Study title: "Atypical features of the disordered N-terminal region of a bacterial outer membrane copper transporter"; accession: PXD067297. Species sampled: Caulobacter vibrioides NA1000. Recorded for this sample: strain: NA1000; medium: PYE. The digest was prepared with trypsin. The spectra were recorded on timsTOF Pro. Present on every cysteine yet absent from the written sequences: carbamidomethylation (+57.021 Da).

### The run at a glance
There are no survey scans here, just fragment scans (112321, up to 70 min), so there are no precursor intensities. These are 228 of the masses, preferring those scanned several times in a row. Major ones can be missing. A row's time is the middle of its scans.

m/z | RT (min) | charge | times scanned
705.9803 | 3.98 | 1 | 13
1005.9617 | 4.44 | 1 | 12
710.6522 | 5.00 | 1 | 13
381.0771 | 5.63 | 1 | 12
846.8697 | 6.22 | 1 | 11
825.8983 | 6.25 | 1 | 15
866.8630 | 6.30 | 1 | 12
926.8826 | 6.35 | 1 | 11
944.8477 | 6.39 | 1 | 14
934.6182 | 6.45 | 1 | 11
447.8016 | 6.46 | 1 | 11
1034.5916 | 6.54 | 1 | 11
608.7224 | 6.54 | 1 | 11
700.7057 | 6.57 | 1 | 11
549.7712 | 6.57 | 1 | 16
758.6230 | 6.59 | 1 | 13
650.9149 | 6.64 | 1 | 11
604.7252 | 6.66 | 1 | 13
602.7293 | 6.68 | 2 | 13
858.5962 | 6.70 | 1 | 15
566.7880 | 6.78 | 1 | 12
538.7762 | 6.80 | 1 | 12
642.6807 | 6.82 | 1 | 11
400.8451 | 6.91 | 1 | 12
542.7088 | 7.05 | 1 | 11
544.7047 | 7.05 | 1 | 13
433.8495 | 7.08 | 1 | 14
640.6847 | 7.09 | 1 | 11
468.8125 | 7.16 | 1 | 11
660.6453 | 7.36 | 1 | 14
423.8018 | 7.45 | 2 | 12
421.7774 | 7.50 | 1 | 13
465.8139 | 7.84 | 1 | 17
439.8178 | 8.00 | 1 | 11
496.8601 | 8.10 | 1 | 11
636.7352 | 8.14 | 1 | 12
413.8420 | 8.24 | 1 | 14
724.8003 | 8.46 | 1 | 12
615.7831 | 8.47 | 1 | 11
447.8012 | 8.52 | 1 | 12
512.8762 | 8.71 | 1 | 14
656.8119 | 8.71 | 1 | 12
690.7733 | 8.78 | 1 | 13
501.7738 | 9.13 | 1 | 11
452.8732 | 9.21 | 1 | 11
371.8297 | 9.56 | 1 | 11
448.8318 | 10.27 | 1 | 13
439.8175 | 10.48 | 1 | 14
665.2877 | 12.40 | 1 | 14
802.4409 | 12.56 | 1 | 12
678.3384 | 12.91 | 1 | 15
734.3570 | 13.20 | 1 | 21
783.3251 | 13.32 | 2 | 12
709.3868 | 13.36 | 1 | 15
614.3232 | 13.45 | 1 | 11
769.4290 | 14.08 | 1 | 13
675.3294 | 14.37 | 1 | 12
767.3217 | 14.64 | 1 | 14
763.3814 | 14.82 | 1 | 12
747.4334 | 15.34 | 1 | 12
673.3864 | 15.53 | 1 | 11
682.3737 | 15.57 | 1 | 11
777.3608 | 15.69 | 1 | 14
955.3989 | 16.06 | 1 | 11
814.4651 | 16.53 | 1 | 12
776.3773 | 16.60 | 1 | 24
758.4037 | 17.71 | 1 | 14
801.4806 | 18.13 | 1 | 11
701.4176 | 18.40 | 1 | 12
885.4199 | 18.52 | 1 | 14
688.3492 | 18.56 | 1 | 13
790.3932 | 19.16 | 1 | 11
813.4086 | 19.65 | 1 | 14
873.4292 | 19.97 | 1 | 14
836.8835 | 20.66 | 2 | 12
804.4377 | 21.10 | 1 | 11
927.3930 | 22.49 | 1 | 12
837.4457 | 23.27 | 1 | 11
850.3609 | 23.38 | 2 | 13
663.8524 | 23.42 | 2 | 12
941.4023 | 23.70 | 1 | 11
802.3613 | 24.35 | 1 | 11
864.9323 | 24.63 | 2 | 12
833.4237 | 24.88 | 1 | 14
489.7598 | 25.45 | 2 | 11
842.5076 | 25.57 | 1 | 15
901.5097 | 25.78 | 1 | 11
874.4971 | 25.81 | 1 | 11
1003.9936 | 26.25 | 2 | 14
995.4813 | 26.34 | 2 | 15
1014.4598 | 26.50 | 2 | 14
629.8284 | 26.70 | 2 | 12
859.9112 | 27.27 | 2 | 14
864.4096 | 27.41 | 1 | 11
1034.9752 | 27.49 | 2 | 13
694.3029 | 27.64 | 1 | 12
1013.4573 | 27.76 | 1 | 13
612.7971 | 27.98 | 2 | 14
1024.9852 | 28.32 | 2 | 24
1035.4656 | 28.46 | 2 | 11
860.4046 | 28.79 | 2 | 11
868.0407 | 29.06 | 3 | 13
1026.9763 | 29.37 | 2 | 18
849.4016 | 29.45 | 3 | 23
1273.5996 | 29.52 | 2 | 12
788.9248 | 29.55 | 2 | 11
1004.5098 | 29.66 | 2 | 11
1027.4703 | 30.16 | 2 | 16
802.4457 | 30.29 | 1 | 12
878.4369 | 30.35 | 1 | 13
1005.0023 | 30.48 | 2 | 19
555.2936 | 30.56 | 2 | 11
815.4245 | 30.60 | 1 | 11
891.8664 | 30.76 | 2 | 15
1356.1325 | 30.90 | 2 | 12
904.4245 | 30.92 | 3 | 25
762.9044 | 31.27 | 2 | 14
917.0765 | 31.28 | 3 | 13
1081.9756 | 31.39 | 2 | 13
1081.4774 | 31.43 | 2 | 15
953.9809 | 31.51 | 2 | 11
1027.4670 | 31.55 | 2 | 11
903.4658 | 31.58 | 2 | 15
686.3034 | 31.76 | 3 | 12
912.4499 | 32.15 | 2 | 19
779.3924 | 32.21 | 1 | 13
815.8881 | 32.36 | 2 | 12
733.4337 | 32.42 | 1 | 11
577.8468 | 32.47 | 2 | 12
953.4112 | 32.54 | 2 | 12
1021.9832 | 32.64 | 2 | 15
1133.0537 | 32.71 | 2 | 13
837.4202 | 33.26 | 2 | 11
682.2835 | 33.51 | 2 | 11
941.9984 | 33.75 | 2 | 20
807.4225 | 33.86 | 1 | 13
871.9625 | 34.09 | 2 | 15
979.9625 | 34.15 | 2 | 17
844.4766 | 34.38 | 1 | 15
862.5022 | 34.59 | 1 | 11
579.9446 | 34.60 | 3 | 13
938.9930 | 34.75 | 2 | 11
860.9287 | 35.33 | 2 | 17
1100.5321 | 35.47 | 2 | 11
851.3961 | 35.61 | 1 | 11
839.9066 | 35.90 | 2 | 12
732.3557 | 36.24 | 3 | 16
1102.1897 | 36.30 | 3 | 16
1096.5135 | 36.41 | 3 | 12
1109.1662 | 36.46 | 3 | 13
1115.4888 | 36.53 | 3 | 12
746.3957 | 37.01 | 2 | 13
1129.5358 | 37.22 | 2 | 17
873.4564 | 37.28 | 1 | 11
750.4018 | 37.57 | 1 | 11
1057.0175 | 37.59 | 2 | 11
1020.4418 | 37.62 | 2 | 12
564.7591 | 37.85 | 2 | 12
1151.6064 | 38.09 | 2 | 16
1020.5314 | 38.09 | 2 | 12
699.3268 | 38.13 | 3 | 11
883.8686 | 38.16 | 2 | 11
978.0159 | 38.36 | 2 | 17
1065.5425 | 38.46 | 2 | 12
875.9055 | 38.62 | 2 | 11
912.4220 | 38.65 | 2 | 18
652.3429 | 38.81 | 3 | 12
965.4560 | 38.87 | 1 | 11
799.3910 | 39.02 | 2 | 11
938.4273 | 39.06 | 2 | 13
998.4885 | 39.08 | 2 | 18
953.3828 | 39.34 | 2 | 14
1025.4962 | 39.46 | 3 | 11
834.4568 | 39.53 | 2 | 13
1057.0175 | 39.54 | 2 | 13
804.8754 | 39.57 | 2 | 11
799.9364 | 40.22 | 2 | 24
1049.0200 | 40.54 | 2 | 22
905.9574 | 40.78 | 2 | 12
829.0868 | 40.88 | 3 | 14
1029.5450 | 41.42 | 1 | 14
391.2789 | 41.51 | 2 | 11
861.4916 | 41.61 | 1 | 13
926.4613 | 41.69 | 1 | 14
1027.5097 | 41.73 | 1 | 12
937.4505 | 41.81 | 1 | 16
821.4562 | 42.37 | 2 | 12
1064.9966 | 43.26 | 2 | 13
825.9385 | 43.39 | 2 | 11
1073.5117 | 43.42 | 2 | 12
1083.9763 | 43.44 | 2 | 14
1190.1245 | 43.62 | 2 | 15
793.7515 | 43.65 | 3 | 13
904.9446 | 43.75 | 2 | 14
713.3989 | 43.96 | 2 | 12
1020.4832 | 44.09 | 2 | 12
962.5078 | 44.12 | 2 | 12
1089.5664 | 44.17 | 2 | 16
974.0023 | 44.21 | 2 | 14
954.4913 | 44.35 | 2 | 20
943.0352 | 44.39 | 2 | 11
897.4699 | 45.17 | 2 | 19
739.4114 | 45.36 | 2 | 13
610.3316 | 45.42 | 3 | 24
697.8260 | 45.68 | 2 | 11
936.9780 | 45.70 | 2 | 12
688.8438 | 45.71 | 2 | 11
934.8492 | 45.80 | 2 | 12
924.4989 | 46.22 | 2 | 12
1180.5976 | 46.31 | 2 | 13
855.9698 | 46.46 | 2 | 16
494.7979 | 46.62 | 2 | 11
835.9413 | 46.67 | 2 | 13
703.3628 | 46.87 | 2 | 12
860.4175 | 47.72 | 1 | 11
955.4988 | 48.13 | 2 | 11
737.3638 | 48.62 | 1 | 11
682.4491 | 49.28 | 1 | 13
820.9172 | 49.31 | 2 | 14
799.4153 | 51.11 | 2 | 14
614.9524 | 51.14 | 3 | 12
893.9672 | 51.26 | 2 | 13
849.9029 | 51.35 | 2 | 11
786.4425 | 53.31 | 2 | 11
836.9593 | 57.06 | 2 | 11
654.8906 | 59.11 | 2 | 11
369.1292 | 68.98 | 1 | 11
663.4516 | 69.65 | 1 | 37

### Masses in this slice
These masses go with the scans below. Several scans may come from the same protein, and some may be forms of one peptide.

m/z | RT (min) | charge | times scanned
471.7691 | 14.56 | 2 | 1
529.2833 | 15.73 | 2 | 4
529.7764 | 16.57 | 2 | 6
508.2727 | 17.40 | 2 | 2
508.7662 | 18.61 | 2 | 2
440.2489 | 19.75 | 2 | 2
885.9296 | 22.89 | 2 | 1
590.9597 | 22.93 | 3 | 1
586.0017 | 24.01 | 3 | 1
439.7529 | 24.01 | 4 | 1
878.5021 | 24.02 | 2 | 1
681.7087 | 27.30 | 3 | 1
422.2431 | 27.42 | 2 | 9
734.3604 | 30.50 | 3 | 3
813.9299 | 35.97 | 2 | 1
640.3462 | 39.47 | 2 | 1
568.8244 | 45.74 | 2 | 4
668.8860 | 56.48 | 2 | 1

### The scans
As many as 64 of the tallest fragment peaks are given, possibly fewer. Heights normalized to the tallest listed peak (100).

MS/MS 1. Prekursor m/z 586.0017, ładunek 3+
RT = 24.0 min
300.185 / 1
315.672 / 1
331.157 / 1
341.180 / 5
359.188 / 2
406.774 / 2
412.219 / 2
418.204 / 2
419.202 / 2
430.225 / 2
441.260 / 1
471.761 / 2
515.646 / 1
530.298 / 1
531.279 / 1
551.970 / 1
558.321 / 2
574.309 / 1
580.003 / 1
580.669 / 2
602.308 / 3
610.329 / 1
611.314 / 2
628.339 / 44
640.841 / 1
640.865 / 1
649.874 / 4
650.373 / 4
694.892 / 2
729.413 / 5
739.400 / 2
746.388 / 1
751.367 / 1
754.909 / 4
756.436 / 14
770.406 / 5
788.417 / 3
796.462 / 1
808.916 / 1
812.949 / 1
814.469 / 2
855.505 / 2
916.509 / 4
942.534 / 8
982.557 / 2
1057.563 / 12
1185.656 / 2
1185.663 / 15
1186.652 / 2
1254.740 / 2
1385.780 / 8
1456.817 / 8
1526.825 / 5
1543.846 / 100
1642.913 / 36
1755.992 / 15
Sequence: IVSASIKDSVKPLNER (99%)
Explained peaks: 418.204: y_3, 628.339: y_5, 756.436: y_6, 855.505: y_7, 942.534: y_8, 1057.563: y_9, 1185.656: y_10, 649.874: y_11 2+, 1385.780: y_12, 1456.817: y_13, 1543.846: y_14, 1642.913: y_15, 814.469: b_8, 610.329: y_5-H2O, 611.314: y_5-NH3, 640.865: y_11-H2O 2+, 1526.825: y_14-NH3, 812.949: y_15-H2O 2+, 796.462: b_8-H2O, 982.557: b_10-H2O, 580.003: p-H2O 3+, 1755.992: p, 650.373: y_11 2+ isotope, 1186.652: y_10 isotope

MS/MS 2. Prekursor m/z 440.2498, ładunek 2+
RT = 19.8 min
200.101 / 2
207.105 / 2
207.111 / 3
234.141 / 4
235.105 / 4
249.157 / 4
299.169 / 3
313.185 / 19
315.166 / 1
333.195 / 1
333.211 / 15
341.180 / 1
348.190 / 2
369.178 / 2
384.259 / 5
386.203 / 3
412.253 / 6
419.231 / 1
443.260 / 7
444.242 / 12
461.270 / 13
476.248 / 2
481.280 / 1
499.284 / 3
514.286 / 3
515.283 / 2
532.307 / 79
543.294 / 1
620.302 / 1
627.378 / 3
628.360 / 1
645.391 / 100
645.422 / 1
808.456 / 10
Sequence: AYIAQVSK (99%)
Explained peaks: 234.141: y_2, 333.211: y_3, 461.270: y_4, 532.307: y_5, 645.391: y_6, 808.456: y_7, 235.105: b_2, 348.190: b_3, 419.231: b_4, 443.260: y_4-H2O, 444.242: y_4-NH3, 515.283: y_5-NH3, 627.378: y_6-H2O, 628.360: y_6-NH3, 207.111: a_2, 200.101: AQ internal, 299.169: AQV internal, 313.185: IAQ internal, 315.166: QVS internal, 386.203: AQVS internal, 412.253: IAQV internal, 476.248: YIAQ internal

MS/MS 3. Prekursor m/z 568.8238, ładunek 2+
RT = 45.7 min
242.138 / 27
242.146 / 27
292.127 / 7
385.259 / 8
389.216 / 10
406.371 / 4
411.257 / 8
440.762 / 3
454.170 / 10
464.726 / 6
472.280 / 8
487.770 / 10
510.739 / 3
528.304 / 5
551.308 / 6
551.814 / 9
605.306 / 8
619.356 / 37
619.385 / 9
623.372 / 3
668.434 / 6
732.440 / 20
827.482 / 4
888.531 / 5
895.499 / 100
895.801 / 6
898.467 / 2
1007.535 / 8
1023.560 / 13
Sequence: LQYLFSPLR (99%)
Explained peaks: 385.259: y_3, 472.280: y_4, 619.356: y_5, 732.440: y_6, 895.499: y_7, 1023.560: y_8, 242.146: b_2, 292.127: QY internal

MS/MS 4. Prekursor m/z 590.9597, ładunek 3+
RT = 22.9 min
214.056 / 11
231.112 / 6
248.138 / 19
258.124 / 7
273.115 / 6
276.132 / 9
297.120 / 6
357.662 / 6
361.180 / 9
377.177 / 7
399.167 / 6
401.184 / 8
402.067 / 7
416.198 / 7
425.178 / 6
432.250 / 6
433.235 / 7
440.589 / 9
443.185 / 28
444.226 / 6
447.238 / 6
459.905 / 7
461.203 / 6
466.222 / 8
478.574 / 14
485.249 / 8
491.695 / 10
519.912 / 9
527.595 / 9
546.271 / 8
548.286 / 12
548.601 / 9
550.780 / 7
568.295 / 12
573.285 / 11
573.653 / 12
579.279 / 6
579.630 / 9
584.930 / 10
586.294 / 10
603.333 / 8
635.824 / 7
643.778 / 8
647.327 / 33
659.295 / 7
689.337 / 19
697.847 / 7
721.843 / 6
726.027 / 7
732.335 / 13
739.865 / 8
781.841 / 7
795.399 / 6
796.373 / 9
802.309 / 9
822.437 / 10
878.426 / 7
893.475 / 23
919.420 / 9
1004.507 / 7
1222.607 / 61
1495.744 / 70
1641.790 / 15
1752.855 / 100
Sequence: QFTTASNQAFKDGVEK (99%)
Explained peaks: 432.250: y_4, 822.437: y_7, 893.475: y_8, 447.238: y_8 2+, 568.295: y_10 2+, 1222.607: y_11, 647.327: y_12 2+, 697.847: y_13 2+, 276.132: b_2, 377.177: b_3, 1495.744: b_14, 1004.507: y_9-NH3, 689.337: y_13-NH3 2+, 739.865: y_14-NH3 2+, 258.124: b_2-H2O, 461.203: b_4-NH3, 732.335: b_7-H2O, 248.138: a_2

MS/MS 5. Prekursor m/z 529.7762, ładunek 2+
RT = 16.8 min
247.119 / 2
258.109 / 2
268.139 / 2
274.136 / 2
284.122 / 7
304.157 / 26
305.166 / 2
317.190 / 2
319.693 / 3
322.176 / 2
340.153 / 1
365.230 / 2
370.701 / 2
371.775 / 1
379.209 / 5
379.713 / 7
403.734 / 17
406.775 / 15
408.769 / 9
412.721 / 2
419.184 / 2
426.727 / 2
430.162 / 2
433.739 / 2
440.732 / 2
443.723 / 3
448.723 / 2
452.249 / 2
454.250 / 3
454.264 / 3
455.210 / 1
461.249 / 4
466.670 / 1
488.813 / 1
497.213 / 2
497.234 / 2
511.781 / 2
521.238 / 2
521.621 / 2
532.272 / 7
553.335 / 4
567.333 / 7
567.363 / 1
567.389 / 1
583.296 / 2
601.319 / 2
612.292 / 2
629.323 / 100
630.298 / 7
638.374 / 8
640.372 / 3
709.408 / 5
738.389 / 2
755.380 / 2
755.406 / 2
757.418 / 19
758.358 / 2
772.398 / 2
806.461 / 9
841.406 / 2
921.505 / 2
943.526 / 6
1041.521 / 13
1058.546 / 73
Sequence: DSVKPLN[Deamidated]ER (99%)
Explained peaks: 304.157: y_2, 419.184: y_3, 532.272: y_4, 629.323: y_5, 757.418: y_6, 379.209: y_6 2+, 943.526: y_8, 640.372: b_6, 755.406: b_7, 612.292: y_5-NH3, 370.701: y_6-NH3 2+, 284.122: b_3-H2O, 274.136: a_3, 1058.546: p, 454.264: KPLN[Deamidated] internal, 455.210: PLN[Deamidated]E internal

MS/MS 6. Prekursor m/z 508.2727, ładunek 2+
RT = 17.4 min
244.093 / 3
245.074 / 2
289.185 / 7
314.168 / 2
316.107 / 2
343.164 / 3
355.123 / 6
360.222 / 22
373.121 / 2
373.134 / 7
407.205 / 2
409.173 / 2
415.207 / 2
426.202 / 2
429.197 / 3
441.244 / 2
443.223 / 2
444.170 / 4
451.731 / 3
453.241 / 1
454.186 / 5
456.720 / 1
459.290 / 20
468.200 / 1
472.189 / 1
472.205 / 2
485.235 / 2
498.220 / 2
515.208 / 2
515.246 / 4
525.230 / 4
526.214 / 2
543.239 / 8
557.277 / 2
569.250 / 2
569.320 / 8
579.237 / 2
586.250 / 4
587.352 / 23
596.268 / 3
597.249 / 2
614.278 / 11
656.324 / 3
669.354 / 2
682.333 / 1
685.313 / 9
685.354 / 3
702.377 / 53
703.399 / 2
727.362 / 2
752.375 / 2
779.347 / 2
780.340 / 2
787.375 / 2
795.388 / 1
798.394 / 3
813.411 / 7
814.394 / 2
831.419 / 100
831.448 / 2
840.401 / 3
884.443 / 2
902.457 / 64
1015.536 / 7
Sequence: LAEDQVAAAK (99%)
Explained peaks: 289.185: y_3, 360.222: y_4, 459.290: y_5, 587.352: y_6, 702.377: y_7, 831.419: y_8, 902.457: y_9, 451.731: y_9 2+, 314.168: b_3, 429.197: b_4, 656.324: b_6, 727.362: b_7, 798.394: b_8, 685.354: y_7-NH3, 813.411: y_8-H2O, 814.394: y_8-NH3, 407.205: y_8-H2O 2+, 884.443: y_9-H2O, 443.223: y_9-NH3 2+, 1015.536: p, 244.093: DQ internal, 245.074: ED internal, 355.123: EDQ-H2O internal, 373.134: EDQ internal, 444.170: AEDQ internal, 472.205: EDQV internal

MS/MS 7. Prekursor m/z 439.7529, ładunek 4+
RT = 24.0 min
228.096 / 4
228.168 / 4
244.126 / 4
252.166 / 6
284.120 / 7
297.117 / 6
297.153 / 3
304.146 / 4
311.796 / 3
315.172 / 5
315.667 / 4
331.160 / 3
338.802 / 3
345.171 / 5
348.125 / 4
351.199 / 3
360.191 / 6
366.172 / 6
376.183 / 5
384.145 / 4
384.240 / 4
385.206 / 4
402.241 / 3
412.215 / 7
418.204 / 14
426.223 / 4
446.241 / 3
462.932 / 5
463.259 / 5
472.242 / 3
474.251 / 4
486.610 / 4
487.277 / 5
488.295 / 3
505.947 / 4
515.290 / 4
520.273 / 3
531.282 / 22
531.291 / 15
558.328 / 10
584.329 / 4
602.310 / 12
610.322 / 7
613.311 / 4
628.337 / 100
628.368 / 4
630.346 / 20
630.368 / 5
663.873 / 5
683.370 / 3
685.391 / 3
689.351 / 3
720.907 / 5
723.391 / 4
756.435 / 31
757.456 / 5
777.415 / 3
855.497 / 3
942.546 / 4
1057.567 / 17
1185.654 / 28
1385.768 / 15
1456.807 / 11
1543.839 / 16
Same neutral mass as scan 1, in a different charge state and at about the same time. Recurring here: scan 1's y_6, y_7, y_8, y_9, y_10, y_12, y_13 and y_14.
Sequence: IVSASIKDSVKPLNER (99%)
Explained peaks: 418.204: y_3, 531.291: y_4, 628.337: y_5, 756.435: y_6, 855.497: y_7, 942.546: y_8, 1057.567: y_9, 1185.654: y_10, 1385.768: y_12, 1456.807: y_13, 1543.839: y_14, 515.290: y_14 3+, 610.322: y_5-H2O, 463.259: y_8-NH3 2+, 520.273: y_9-H2O 2+, 584.329: y_10-H2O 2+, 331.160: KDS internal

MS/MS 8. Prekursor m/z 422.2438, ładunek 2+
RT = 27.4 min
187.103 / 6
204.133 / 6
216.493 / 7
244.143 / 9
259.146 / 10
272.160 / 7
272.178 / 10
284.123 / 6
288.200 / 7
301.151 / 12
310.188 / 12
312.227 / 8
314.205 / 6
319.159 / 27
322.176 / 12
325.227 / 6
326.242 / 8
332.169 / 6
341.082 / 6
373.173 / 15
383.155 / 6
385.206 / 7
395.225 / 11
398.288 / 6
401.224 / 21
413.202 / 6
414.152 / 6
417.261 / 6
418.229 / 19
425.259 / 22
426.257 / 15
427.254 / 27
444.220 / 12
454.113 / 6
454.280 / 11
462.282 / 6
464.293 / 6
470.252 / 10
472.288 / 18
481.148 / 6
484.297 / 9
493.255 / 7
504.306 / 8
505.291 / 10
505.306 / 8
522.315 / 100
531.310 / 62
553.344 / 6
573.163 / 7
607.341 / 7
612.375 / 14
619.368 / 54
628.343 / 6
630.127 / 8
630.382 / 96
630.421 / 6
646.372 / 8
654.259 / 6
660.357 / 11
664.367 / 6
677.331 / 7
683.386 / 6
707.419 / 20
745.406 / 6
Sequence: [Gln->pyro-Glu]-QLPPHLR (90%)
Explained peaks: 288.200: y_2, 425.259: y_3, 522.315: y_4, 619.368: y_5, 310.188: y_5 2+, 322.176: b_3, 504.306: y_4-H2O, 505.291: y_4-NH3, 332.169: PPH internal
Another precursor seems to contribute: TLVLVDGK, 2+, precursor 422.76. Ions: 204.133: y_2, 314.205: b_3, 319.159: y_3, 418.229: y_4, 531.310: y_5, 630.382: y_6

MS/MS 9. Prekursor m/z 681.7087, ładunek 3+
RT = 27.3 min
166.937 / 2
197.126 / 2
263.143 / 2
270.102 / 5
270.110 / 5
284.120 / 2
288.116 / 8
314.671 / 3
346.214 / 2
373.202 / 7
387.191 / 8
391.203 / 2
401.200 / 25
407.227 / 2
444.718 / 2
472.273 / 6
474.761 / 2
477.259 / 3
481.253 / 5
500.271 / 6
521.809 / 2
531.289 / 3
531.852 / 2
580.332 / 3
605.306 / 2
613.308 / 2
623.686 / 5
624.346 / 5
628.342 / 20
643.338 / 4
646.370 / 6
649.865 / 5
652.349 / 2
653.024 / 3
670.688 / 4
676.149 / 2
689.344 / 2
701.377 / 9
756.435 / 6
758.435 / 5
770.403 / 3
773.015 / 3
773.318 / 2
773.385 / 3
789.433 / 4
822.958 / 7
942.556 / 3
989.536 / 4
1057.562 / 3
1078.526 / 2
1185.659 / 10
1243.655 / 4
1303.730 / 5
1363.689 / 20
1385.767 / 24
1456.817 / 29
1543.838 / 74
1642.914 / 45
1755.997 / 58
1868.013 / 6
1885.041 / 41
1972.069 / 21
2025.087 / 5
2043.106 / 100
Relative to scan 1, this peptide measures about 287.12 Da heavier. The peaks in common include scan 1's y_5, y_6, y_9, y_10, y_12, y_13, y_14 and y_15.
Sequence: ASEIVSASIKDSVKPLNER (99%)
Explained peaks: 531.289: y_4, 628.342: y_5, 314.671: y_5 2+, 756.435: y_6, 1057.562: y_9, 1185.659: y_10, 1385.767: y_12, 1456.817: y_13, 1543.838: y_14, 1642.914: y_15, 1755.997: y_16, 1885.041: y_17, 1972.069: y_18, 288.116: b_3, 401.200: b_4, 500.271: b_5, 1868.013: y_17-NH3, 270.110: b_3-H2O, 472.273: a_5, 2043.106: p

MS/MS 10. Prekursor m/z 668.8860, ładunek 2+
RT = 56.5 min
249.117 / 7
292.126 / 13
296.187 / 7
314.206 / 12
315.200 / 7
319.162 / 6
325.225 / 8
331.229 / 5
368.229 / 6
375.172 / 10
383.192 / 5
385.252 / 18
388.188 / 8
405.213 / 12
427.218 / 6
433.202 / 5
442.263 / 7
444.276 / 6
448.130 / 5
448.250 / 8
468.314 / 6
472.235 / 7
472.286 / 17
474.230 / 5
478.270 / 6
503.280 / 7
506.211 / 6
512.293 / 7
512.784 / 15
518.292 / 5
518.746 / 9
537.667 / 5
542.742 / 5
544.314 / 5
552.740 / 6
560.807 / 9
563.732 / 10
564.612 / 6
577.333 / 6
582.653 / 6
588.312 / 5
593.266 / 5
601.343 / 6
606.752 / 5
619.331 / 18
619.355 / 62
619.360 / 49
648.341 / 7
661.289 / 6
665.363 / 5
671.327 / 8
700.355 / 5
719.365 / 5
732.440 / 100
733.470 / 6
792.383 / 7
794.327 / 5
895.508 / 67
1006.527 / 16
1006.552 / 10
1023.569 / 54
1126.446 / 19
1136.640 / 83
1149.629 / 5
Against scan 3, this peptide measures about 200.12 Da heavier. Shared peaks include that scan's y_3, y_4, y_5, y_6, y_7 and y_8. Moved by the same mass: that scan's b_2 to 442.263 (b_4 here).
Sequence: TVLQYLFSPLR (99%)
Explained peaks: 385.252: y_3, 472.286: y_4, 619.355: y_5, 732.440: y_6, 895.508: y_7, 448.250: y_7 2+, 1023.569: y_8, 512.293: y_8 2+, 1136.640: y_9, 314.206: b_3, 442.263: b_4, 368.229: y_3-NH3, 601.343: y_5-H2O, 1006.527: y_8-NH3, 503.280: y_8-H2O 2+, 588.312: b_5-NH3, 292.126: QY internal, 405.213: LQY internal, 518.292: LQYL internal

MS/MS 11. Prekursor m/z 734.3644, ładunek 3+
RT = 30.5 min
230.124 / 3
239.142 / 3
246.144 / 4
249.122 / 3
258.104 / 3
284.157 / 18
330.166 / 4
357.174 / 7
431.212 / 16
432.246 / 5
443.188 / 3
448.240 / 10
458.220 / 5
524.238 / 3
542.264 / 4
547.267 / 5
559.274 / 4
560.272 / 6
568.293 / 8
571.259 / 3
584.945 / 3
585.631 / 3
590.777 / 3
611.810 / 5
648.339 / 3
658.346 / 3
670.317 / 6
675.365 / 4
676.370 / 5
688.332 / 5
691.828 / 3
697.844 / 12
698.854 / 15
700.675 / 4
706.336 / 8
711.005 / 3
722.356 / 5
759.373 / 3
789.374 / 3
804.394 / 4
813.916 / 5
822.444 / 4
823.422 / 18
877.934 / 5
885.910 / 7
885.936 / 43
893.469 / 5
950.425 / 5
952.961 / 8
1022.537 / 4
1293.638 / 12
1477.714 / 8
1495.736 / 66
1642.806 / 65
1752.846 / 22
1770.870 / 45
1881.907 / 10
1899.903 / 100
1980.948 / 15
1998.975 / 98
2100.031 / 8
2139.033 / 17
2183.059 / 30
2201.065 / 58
Against scan 4, the neutral mass is about 430.21 Da heavier. The peaks in common include scan 4's y_4, y_7, y_8, y_10 2+ and y_13 2+. Shifted by that mass: scan 4's b_2 to 706.336 (b_6 here).
Sequence: TTVEQFTTASNQAFKDGVEK (99%)
Explained peaks: 432.246: y_4, 547.267: y_5, 675.365: y_6, 822.444: y_7, 893.469: y_8, 568.293: y_10 2+, 611.810: y_11 2+, 1293.638: y_12, 697.844: y_13 2+, 1495.736: y_14, 1642.806: y_15, 1770.870: y_16, 885.936: y_16 2+, 1899.903: y_17, 1998.975: y_18, 2100.031: y_19, 700.675: y_19 3+, 431.212: b_4, 559.274: b_5, 706.336: b_6, 658.346: y_6-NH3, 1477.714: y_14-H2O, 1752.846: y_16-H2O, 1881.907: y_17-H2O, 1980.948: y_18-H2O, 284.157: b_3-H2O, 688.332: b_6-H2O, 789.374: b_7-H2O, 2201.065: p, 249.122: FT internal, 330.166: TVE internal, 357.174: VEQ internal, 458.220: TVEQ internal

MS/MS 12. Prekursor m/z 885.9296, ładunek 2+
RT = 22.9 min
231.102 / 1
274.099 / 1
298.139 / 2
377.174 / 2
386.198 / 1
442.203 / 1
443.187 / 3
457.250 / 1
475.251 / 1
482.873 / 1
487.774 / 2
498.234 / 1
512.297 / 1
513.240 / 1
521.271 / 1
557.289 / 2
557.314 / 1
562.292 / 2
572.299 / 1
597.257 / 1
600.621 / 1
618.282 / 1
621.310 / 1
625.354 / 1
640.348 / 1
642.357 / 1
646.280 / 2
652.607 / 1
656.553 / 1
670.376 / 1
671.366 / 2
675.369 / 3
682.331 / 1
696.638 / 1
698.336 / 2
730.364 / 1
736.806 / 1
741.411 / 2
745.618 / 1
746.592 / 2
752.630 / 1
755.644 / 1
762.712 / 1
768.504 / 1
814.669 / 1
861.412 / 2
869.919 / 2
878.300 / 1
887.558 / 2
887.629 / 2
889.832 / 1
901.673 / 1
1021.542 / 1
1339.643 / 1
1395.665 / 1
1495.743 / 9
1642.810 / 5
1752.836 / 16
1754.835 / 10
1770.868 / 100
Sequence: QFTTASNQAFKDGVEK (55%)
Explained peaks: 675.369: y_6, 1021.542: y_9, 1642.810: y_15, 1339.643: b_12, 1495.743: b_14, 618.282: b_6-H2O

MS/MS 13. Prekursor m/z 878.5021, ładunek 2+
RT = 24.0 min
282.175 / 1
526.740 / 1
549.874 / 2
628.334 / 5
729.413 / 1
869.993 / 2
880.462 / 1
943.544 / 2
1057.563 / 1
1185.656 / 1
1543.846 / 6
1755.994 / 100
The same neutral mass as scan 1, at another charge and at about the same time. The peaks in common include scan 1's y_5, y_9, y_10 and y_14.
Sequence: IVSASIKDSVKPLNER (90%)
Explained peaks: 628.334: y_5, 1057.563: y_9, 1185.656: y_10, 1543.846: y_14, 869.993: p-NH3 2+, 1755.994: p

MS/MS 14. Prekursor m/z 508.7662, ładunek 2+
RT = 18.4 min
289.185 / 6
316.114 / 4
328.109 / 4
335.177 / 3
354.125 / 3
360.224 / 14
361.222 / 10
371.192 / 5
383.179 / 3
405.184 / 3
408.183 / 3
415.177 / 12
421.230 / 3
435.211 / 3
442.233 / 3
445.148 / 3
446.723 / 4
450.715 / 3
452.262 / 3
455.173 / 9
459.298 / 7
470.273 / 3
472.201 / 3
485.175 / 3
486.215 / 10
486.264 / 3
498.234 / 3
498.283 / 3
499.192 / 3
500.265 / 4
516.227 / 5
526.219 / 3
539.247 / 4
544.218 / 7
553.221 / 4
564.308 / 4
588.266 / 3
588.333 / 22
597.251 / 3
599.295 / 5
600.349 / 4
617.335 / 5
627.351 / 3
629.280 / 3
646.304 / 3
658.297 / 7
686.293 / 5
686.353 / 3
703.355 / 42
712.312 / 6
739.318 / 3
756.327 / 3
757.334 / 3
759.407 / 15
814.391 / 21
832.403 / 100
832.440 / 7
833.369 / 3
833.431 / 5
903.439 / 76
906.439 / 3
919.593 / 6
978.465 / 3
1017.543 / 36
Against scan 6, this peptide measures about 0.99 Da heavier. The peaks in common include that scan's y_3, y_4 and y_5. Moved by the same mass: scan 6's y_6 to 588.333, y_7 to 703.355, y_8 to 832.403, y_9 to 903.439.
Sequence: LAEDQ[Deamidated]VAAAK (99%)
Explained peaks: 289.185: y_3, 360.224: y_4, 459.298: y_5, 588.333: y_6, 703.355: y_7, 832.403: y_8, 903.439: y_9, 814.391: y_8-H2O, 316.114: AED internal, 371.192: Q[Deamidated]VAA internal

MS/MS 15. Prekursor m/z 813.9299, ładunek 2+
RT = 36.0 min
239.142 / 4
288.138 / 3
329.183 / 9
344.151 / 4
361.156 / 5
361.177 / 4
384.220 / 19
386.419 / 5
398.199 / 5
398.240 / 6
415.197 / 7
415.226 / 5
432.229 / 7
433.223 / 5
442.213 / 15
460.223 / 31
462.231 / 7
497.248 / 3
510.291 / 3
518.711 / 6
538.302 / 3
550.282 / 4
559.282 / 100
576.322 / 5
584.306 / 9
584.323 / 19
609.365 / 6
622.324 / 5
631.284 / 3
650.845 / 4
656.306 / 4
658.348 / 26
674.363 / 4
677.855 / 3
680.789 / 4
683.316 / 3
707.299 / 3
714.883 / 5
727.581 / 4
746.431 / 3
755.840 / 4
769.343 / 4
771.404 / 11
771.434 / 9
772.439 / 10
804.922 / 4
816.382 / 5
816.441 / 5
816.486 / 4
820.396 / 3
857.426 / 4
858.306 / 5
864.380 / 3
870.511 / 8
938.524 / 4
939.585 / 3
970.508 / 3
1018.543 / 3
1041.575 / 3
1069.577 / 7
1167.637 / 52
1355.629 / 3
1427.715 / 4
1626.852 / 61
Sequence: VTAGMPAQ[Deamidated]VIVPTGER (95%)
Explained peaks: 361.177: y_3, 462.231: y_4, 559.282: y_5, 658.348: y_6, 771.434: y_7, 870.511: y_8, 1167.637: y_11, 584.323: y_11 2+, 329.183: b_4, 460.223: b_5, 344.151: y_3-NH3, 442.213: b_5-H2O, 432.229: a_5, 804.922: p-H2O 2+, 1626.852: p, 361.156: TAGM internal, 510.291: PAQ[Deamidated]VI internal, 609.365: PAQ[Deamidated]VIV internal

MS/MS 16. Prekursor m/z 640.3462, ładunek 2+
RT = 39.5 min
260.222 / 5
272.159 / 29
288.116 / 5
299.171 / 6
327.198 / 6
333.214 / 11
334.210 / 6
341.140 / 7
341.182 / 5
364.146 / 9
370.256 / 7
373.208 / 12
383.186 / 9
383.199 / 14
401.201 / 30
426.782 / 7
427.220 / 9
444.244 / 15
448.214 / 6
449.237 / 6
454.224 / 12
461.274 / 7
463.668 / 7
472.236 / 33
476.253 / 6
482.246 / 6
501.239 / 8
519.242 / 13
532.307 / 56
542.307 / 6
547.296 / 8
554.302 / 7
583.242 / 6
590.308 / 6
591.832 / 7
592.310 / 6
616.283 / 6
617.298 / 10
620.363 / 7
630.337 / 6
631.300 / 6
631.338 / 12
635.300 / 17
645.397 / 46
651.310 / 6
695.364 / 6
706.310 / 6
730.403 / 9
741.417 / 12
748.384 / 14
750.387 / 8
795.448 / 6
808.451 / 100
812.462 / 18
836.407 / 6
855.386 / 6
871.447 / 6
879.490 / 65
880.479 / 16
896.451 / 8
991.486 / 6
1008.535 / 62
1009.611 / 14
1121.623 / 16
Compared with scan 2, the neutral mass is about 400.19 Da heavier. Shared peaks include that scan's y_3, y_4, y_5, y_6 and y_7. Moved by the same mass: scan 2's b_2 to 635.300 (b_6 here), b_3 to 748.384 (b_7 here).
Sequence: SALEAYIAQVSK (99%)
Explained peaks: 333.214: y_3, 461.274: y_4, 532.307: y_5, 645.397: y_6, 808.451: y_7, 879.490: y_8, 1008.535: y_9, 1121.623: y_10, 272.159: b_3, 401.201: b_4, 472.236: b_5, 635.300: b_6, 748.384: b_7, 444.244: y_4-NH3, 383.186: b_4-H2O, 454.224: b_5-H2O, 617.298: b_6-H2O, 373.208: a_4, 631.338: p-H2O 2+, 299.171: AQV internal, 364.146: EAY internal

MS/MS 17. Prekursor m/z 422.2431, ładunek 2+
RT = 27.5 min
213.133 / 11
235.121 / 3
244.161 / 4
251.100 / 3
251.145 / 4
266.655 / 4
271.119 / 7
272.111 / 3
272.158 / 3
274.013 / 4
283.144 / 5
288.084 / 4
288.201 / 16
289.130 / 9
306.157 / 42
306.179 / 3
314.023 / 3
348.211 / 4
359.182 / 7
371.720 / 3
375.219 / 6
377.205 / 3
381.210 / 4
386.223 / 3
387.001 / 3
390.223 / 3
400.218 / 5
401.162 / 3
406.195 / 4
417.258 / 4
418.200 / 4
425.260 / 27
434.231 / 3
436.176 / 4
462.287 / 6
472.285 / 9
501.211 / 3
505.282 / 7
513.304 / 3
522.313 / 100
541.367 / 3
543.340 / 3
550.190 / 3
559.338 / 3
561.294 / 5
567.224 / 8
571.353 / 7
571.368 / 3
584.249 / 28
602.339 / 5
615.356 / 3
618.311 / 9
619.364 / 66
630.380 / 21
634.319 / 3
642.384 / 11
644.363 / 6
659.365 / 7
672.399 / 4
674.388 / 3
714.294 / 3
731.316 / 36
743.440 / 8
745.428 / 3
The same precursor as scan 8 and at about the same time. Shared peaks include that scan's y_2, y_3, y_4 and y_5.
Sequence: [Gln->pyro-Glu]-QLPPHLR (90%)
Explained peaks: 288.201: y_2, 425.260: y_3, 522.313: y_4, 619.364: y_5, 505.282: y_4-NH3, 602.339: y_5-NH3

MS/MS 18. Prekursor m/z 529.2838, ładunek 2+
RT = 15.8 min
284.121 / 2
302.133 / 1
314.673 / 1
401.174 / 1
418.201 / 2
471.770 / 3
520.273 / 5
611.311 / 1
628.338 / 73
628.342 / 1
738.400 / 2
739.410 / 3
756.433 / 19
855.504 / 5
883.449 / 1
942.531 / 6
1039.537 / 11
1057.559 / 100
Compared with scan 5, the neutral mass is about 0.98 Da lighter. Shifted by that mass: that scan's y_3 to 418.201, y_5 to 628.342, y_6 to 756.433, y_8 to 942.531.
Sequence: DSVKPLNER (99%)
Explained peaks: 418.201: y_3, 628.342: y_5, 314.673: y_5 2+, 756.433: y_6, 855.504: y_7, 942.531: y_8, 471.770: y_8 2+, 302.133: b_3, 883.449: b_8, 401.174: y_3-NH3, 611.311: y_5-NH3, 739.410: y_6-NH3, 284.121: b_3-H2O, 520.273: p-H2O 2+, 1057.559: p

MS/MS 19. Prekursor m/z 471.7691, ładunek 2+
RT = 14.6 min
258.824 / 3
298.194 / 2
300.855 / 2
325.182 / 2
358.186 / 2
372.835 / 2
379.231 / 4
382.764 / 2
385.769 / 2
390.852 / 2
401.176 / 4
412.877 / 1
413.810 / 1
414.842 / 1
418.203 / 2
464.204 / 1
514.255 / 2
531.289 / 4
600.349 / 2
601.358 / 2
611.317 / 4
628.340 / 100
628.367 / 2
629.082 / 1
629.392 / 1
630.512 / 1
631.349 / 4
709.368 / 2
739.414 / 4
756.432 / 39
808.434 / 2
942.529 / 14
Compared with scan 18, the neutral mass is about 115.03 Da lighter. The peaks in common include that scan's y_3, y_5 and y_6.
Sequence: SVKPLNER (99%)
Explained peaks: 418.203: y_3, 531.289: y_4, 628.340: y_5, 756.432: y_6, 401.176: y_3-NH3, 514.255: y_4-NH3, 611.317: y_5-NH3, 739.414: y_6-NH3

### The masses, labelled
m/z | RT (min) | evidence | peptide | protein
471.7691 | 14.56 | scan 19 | SVKPLNER | PHB granule-associated protein, phasin2 (A0A0H3CBK2)
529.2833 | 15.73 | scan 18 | DSVKPLNER | PHB granule-associated protein, phasin2 (A0A0H3CBK2)
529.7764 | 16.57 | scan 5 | DSVKPLN[Deamidated]ER | PHB granule-associated protein, phasin2 (A0A0H3CBK2)
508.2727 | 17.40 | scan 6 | LAEDQVAAAK | PHB granule-associated protein, phasin2 (A0A0H3CBK2)
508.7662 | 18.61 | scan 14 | LAEDQ[Deamidated]VAAAK | PHB granule-associated protein, phasin2 (A0A0H3CBK2)
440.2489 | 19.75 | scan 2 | AYIAQVSK | PHB granule-associated protein, phasin2 (A0A0H3CBK2)
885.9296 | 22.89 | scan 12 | QFTTASNQAFKDGVEK (uncertain) | PHB granule-associated protein, phasin2 (A0A0H3CBK2), if the peptide is right
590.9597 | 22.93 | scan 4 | QFTTASNQAFKDGVEK | PHB granule-associated protein, phasin2 (A0A0H3CBK2)
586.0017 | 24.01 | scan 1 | IVSASIKDSVKPLNER | PHB granule-associated protein, phasin2 (A0A0H3CBK2)
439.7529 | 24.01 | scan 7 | IVSASIKDSVKPLNER | PHB granule-associated protein, phasin2 (A0A0H3CBK2)
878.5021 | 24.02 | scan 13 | IVSASIKDSVKPLNER | PHB granule-associated protein, phasin2 (A0A0H3CBK2)
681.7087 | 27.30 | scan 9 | ASEIVSASIKDSVKPLNER | PHB granule-associated protein, phasin2 (A0A0H3CBK2)
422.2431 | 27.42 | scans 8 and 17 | [Gln->pyro-Glu]-QLPPHLR | rsaE
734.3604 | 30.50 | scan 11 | TTVEQFTTASNQAFKDGVEK | PHB granule-associated protein, phasin2 (A0A0H3CBK2)
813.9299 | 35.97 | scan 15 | VTAGMPAQ[Deamidated]VIVPTGER | rsaE
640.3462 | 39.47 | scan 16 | SALEAYIAQVSK | PHB granule-associated protein, phasin2 (A0A0H3CBK2)
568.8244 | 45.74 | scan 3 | LQYLFSPLR | rsaE
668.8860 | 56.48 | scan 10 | TVLQYLFSPLR | rsaE

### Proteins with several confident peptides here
- Scans 1, 2, 4, 5, 6, 7, 9, 11, 13, 14, 16, 18 and 19: 9 peptides of PHB granule-associated protein, phasin2 (CCNA_02242, A0A0H3CBK2). These scans cover residues 9-28, 72-81 and 102-132 of its 144 residues. Scan 12 may belong here too.
- Scans 3, 8, 10, 15 and 17: 4 peptides of Membrane fusion protein (MFP) family protein (rsaE, A0A0H3C6E1). These scans cover residues 391-397 and 400-426 of its 436 residues.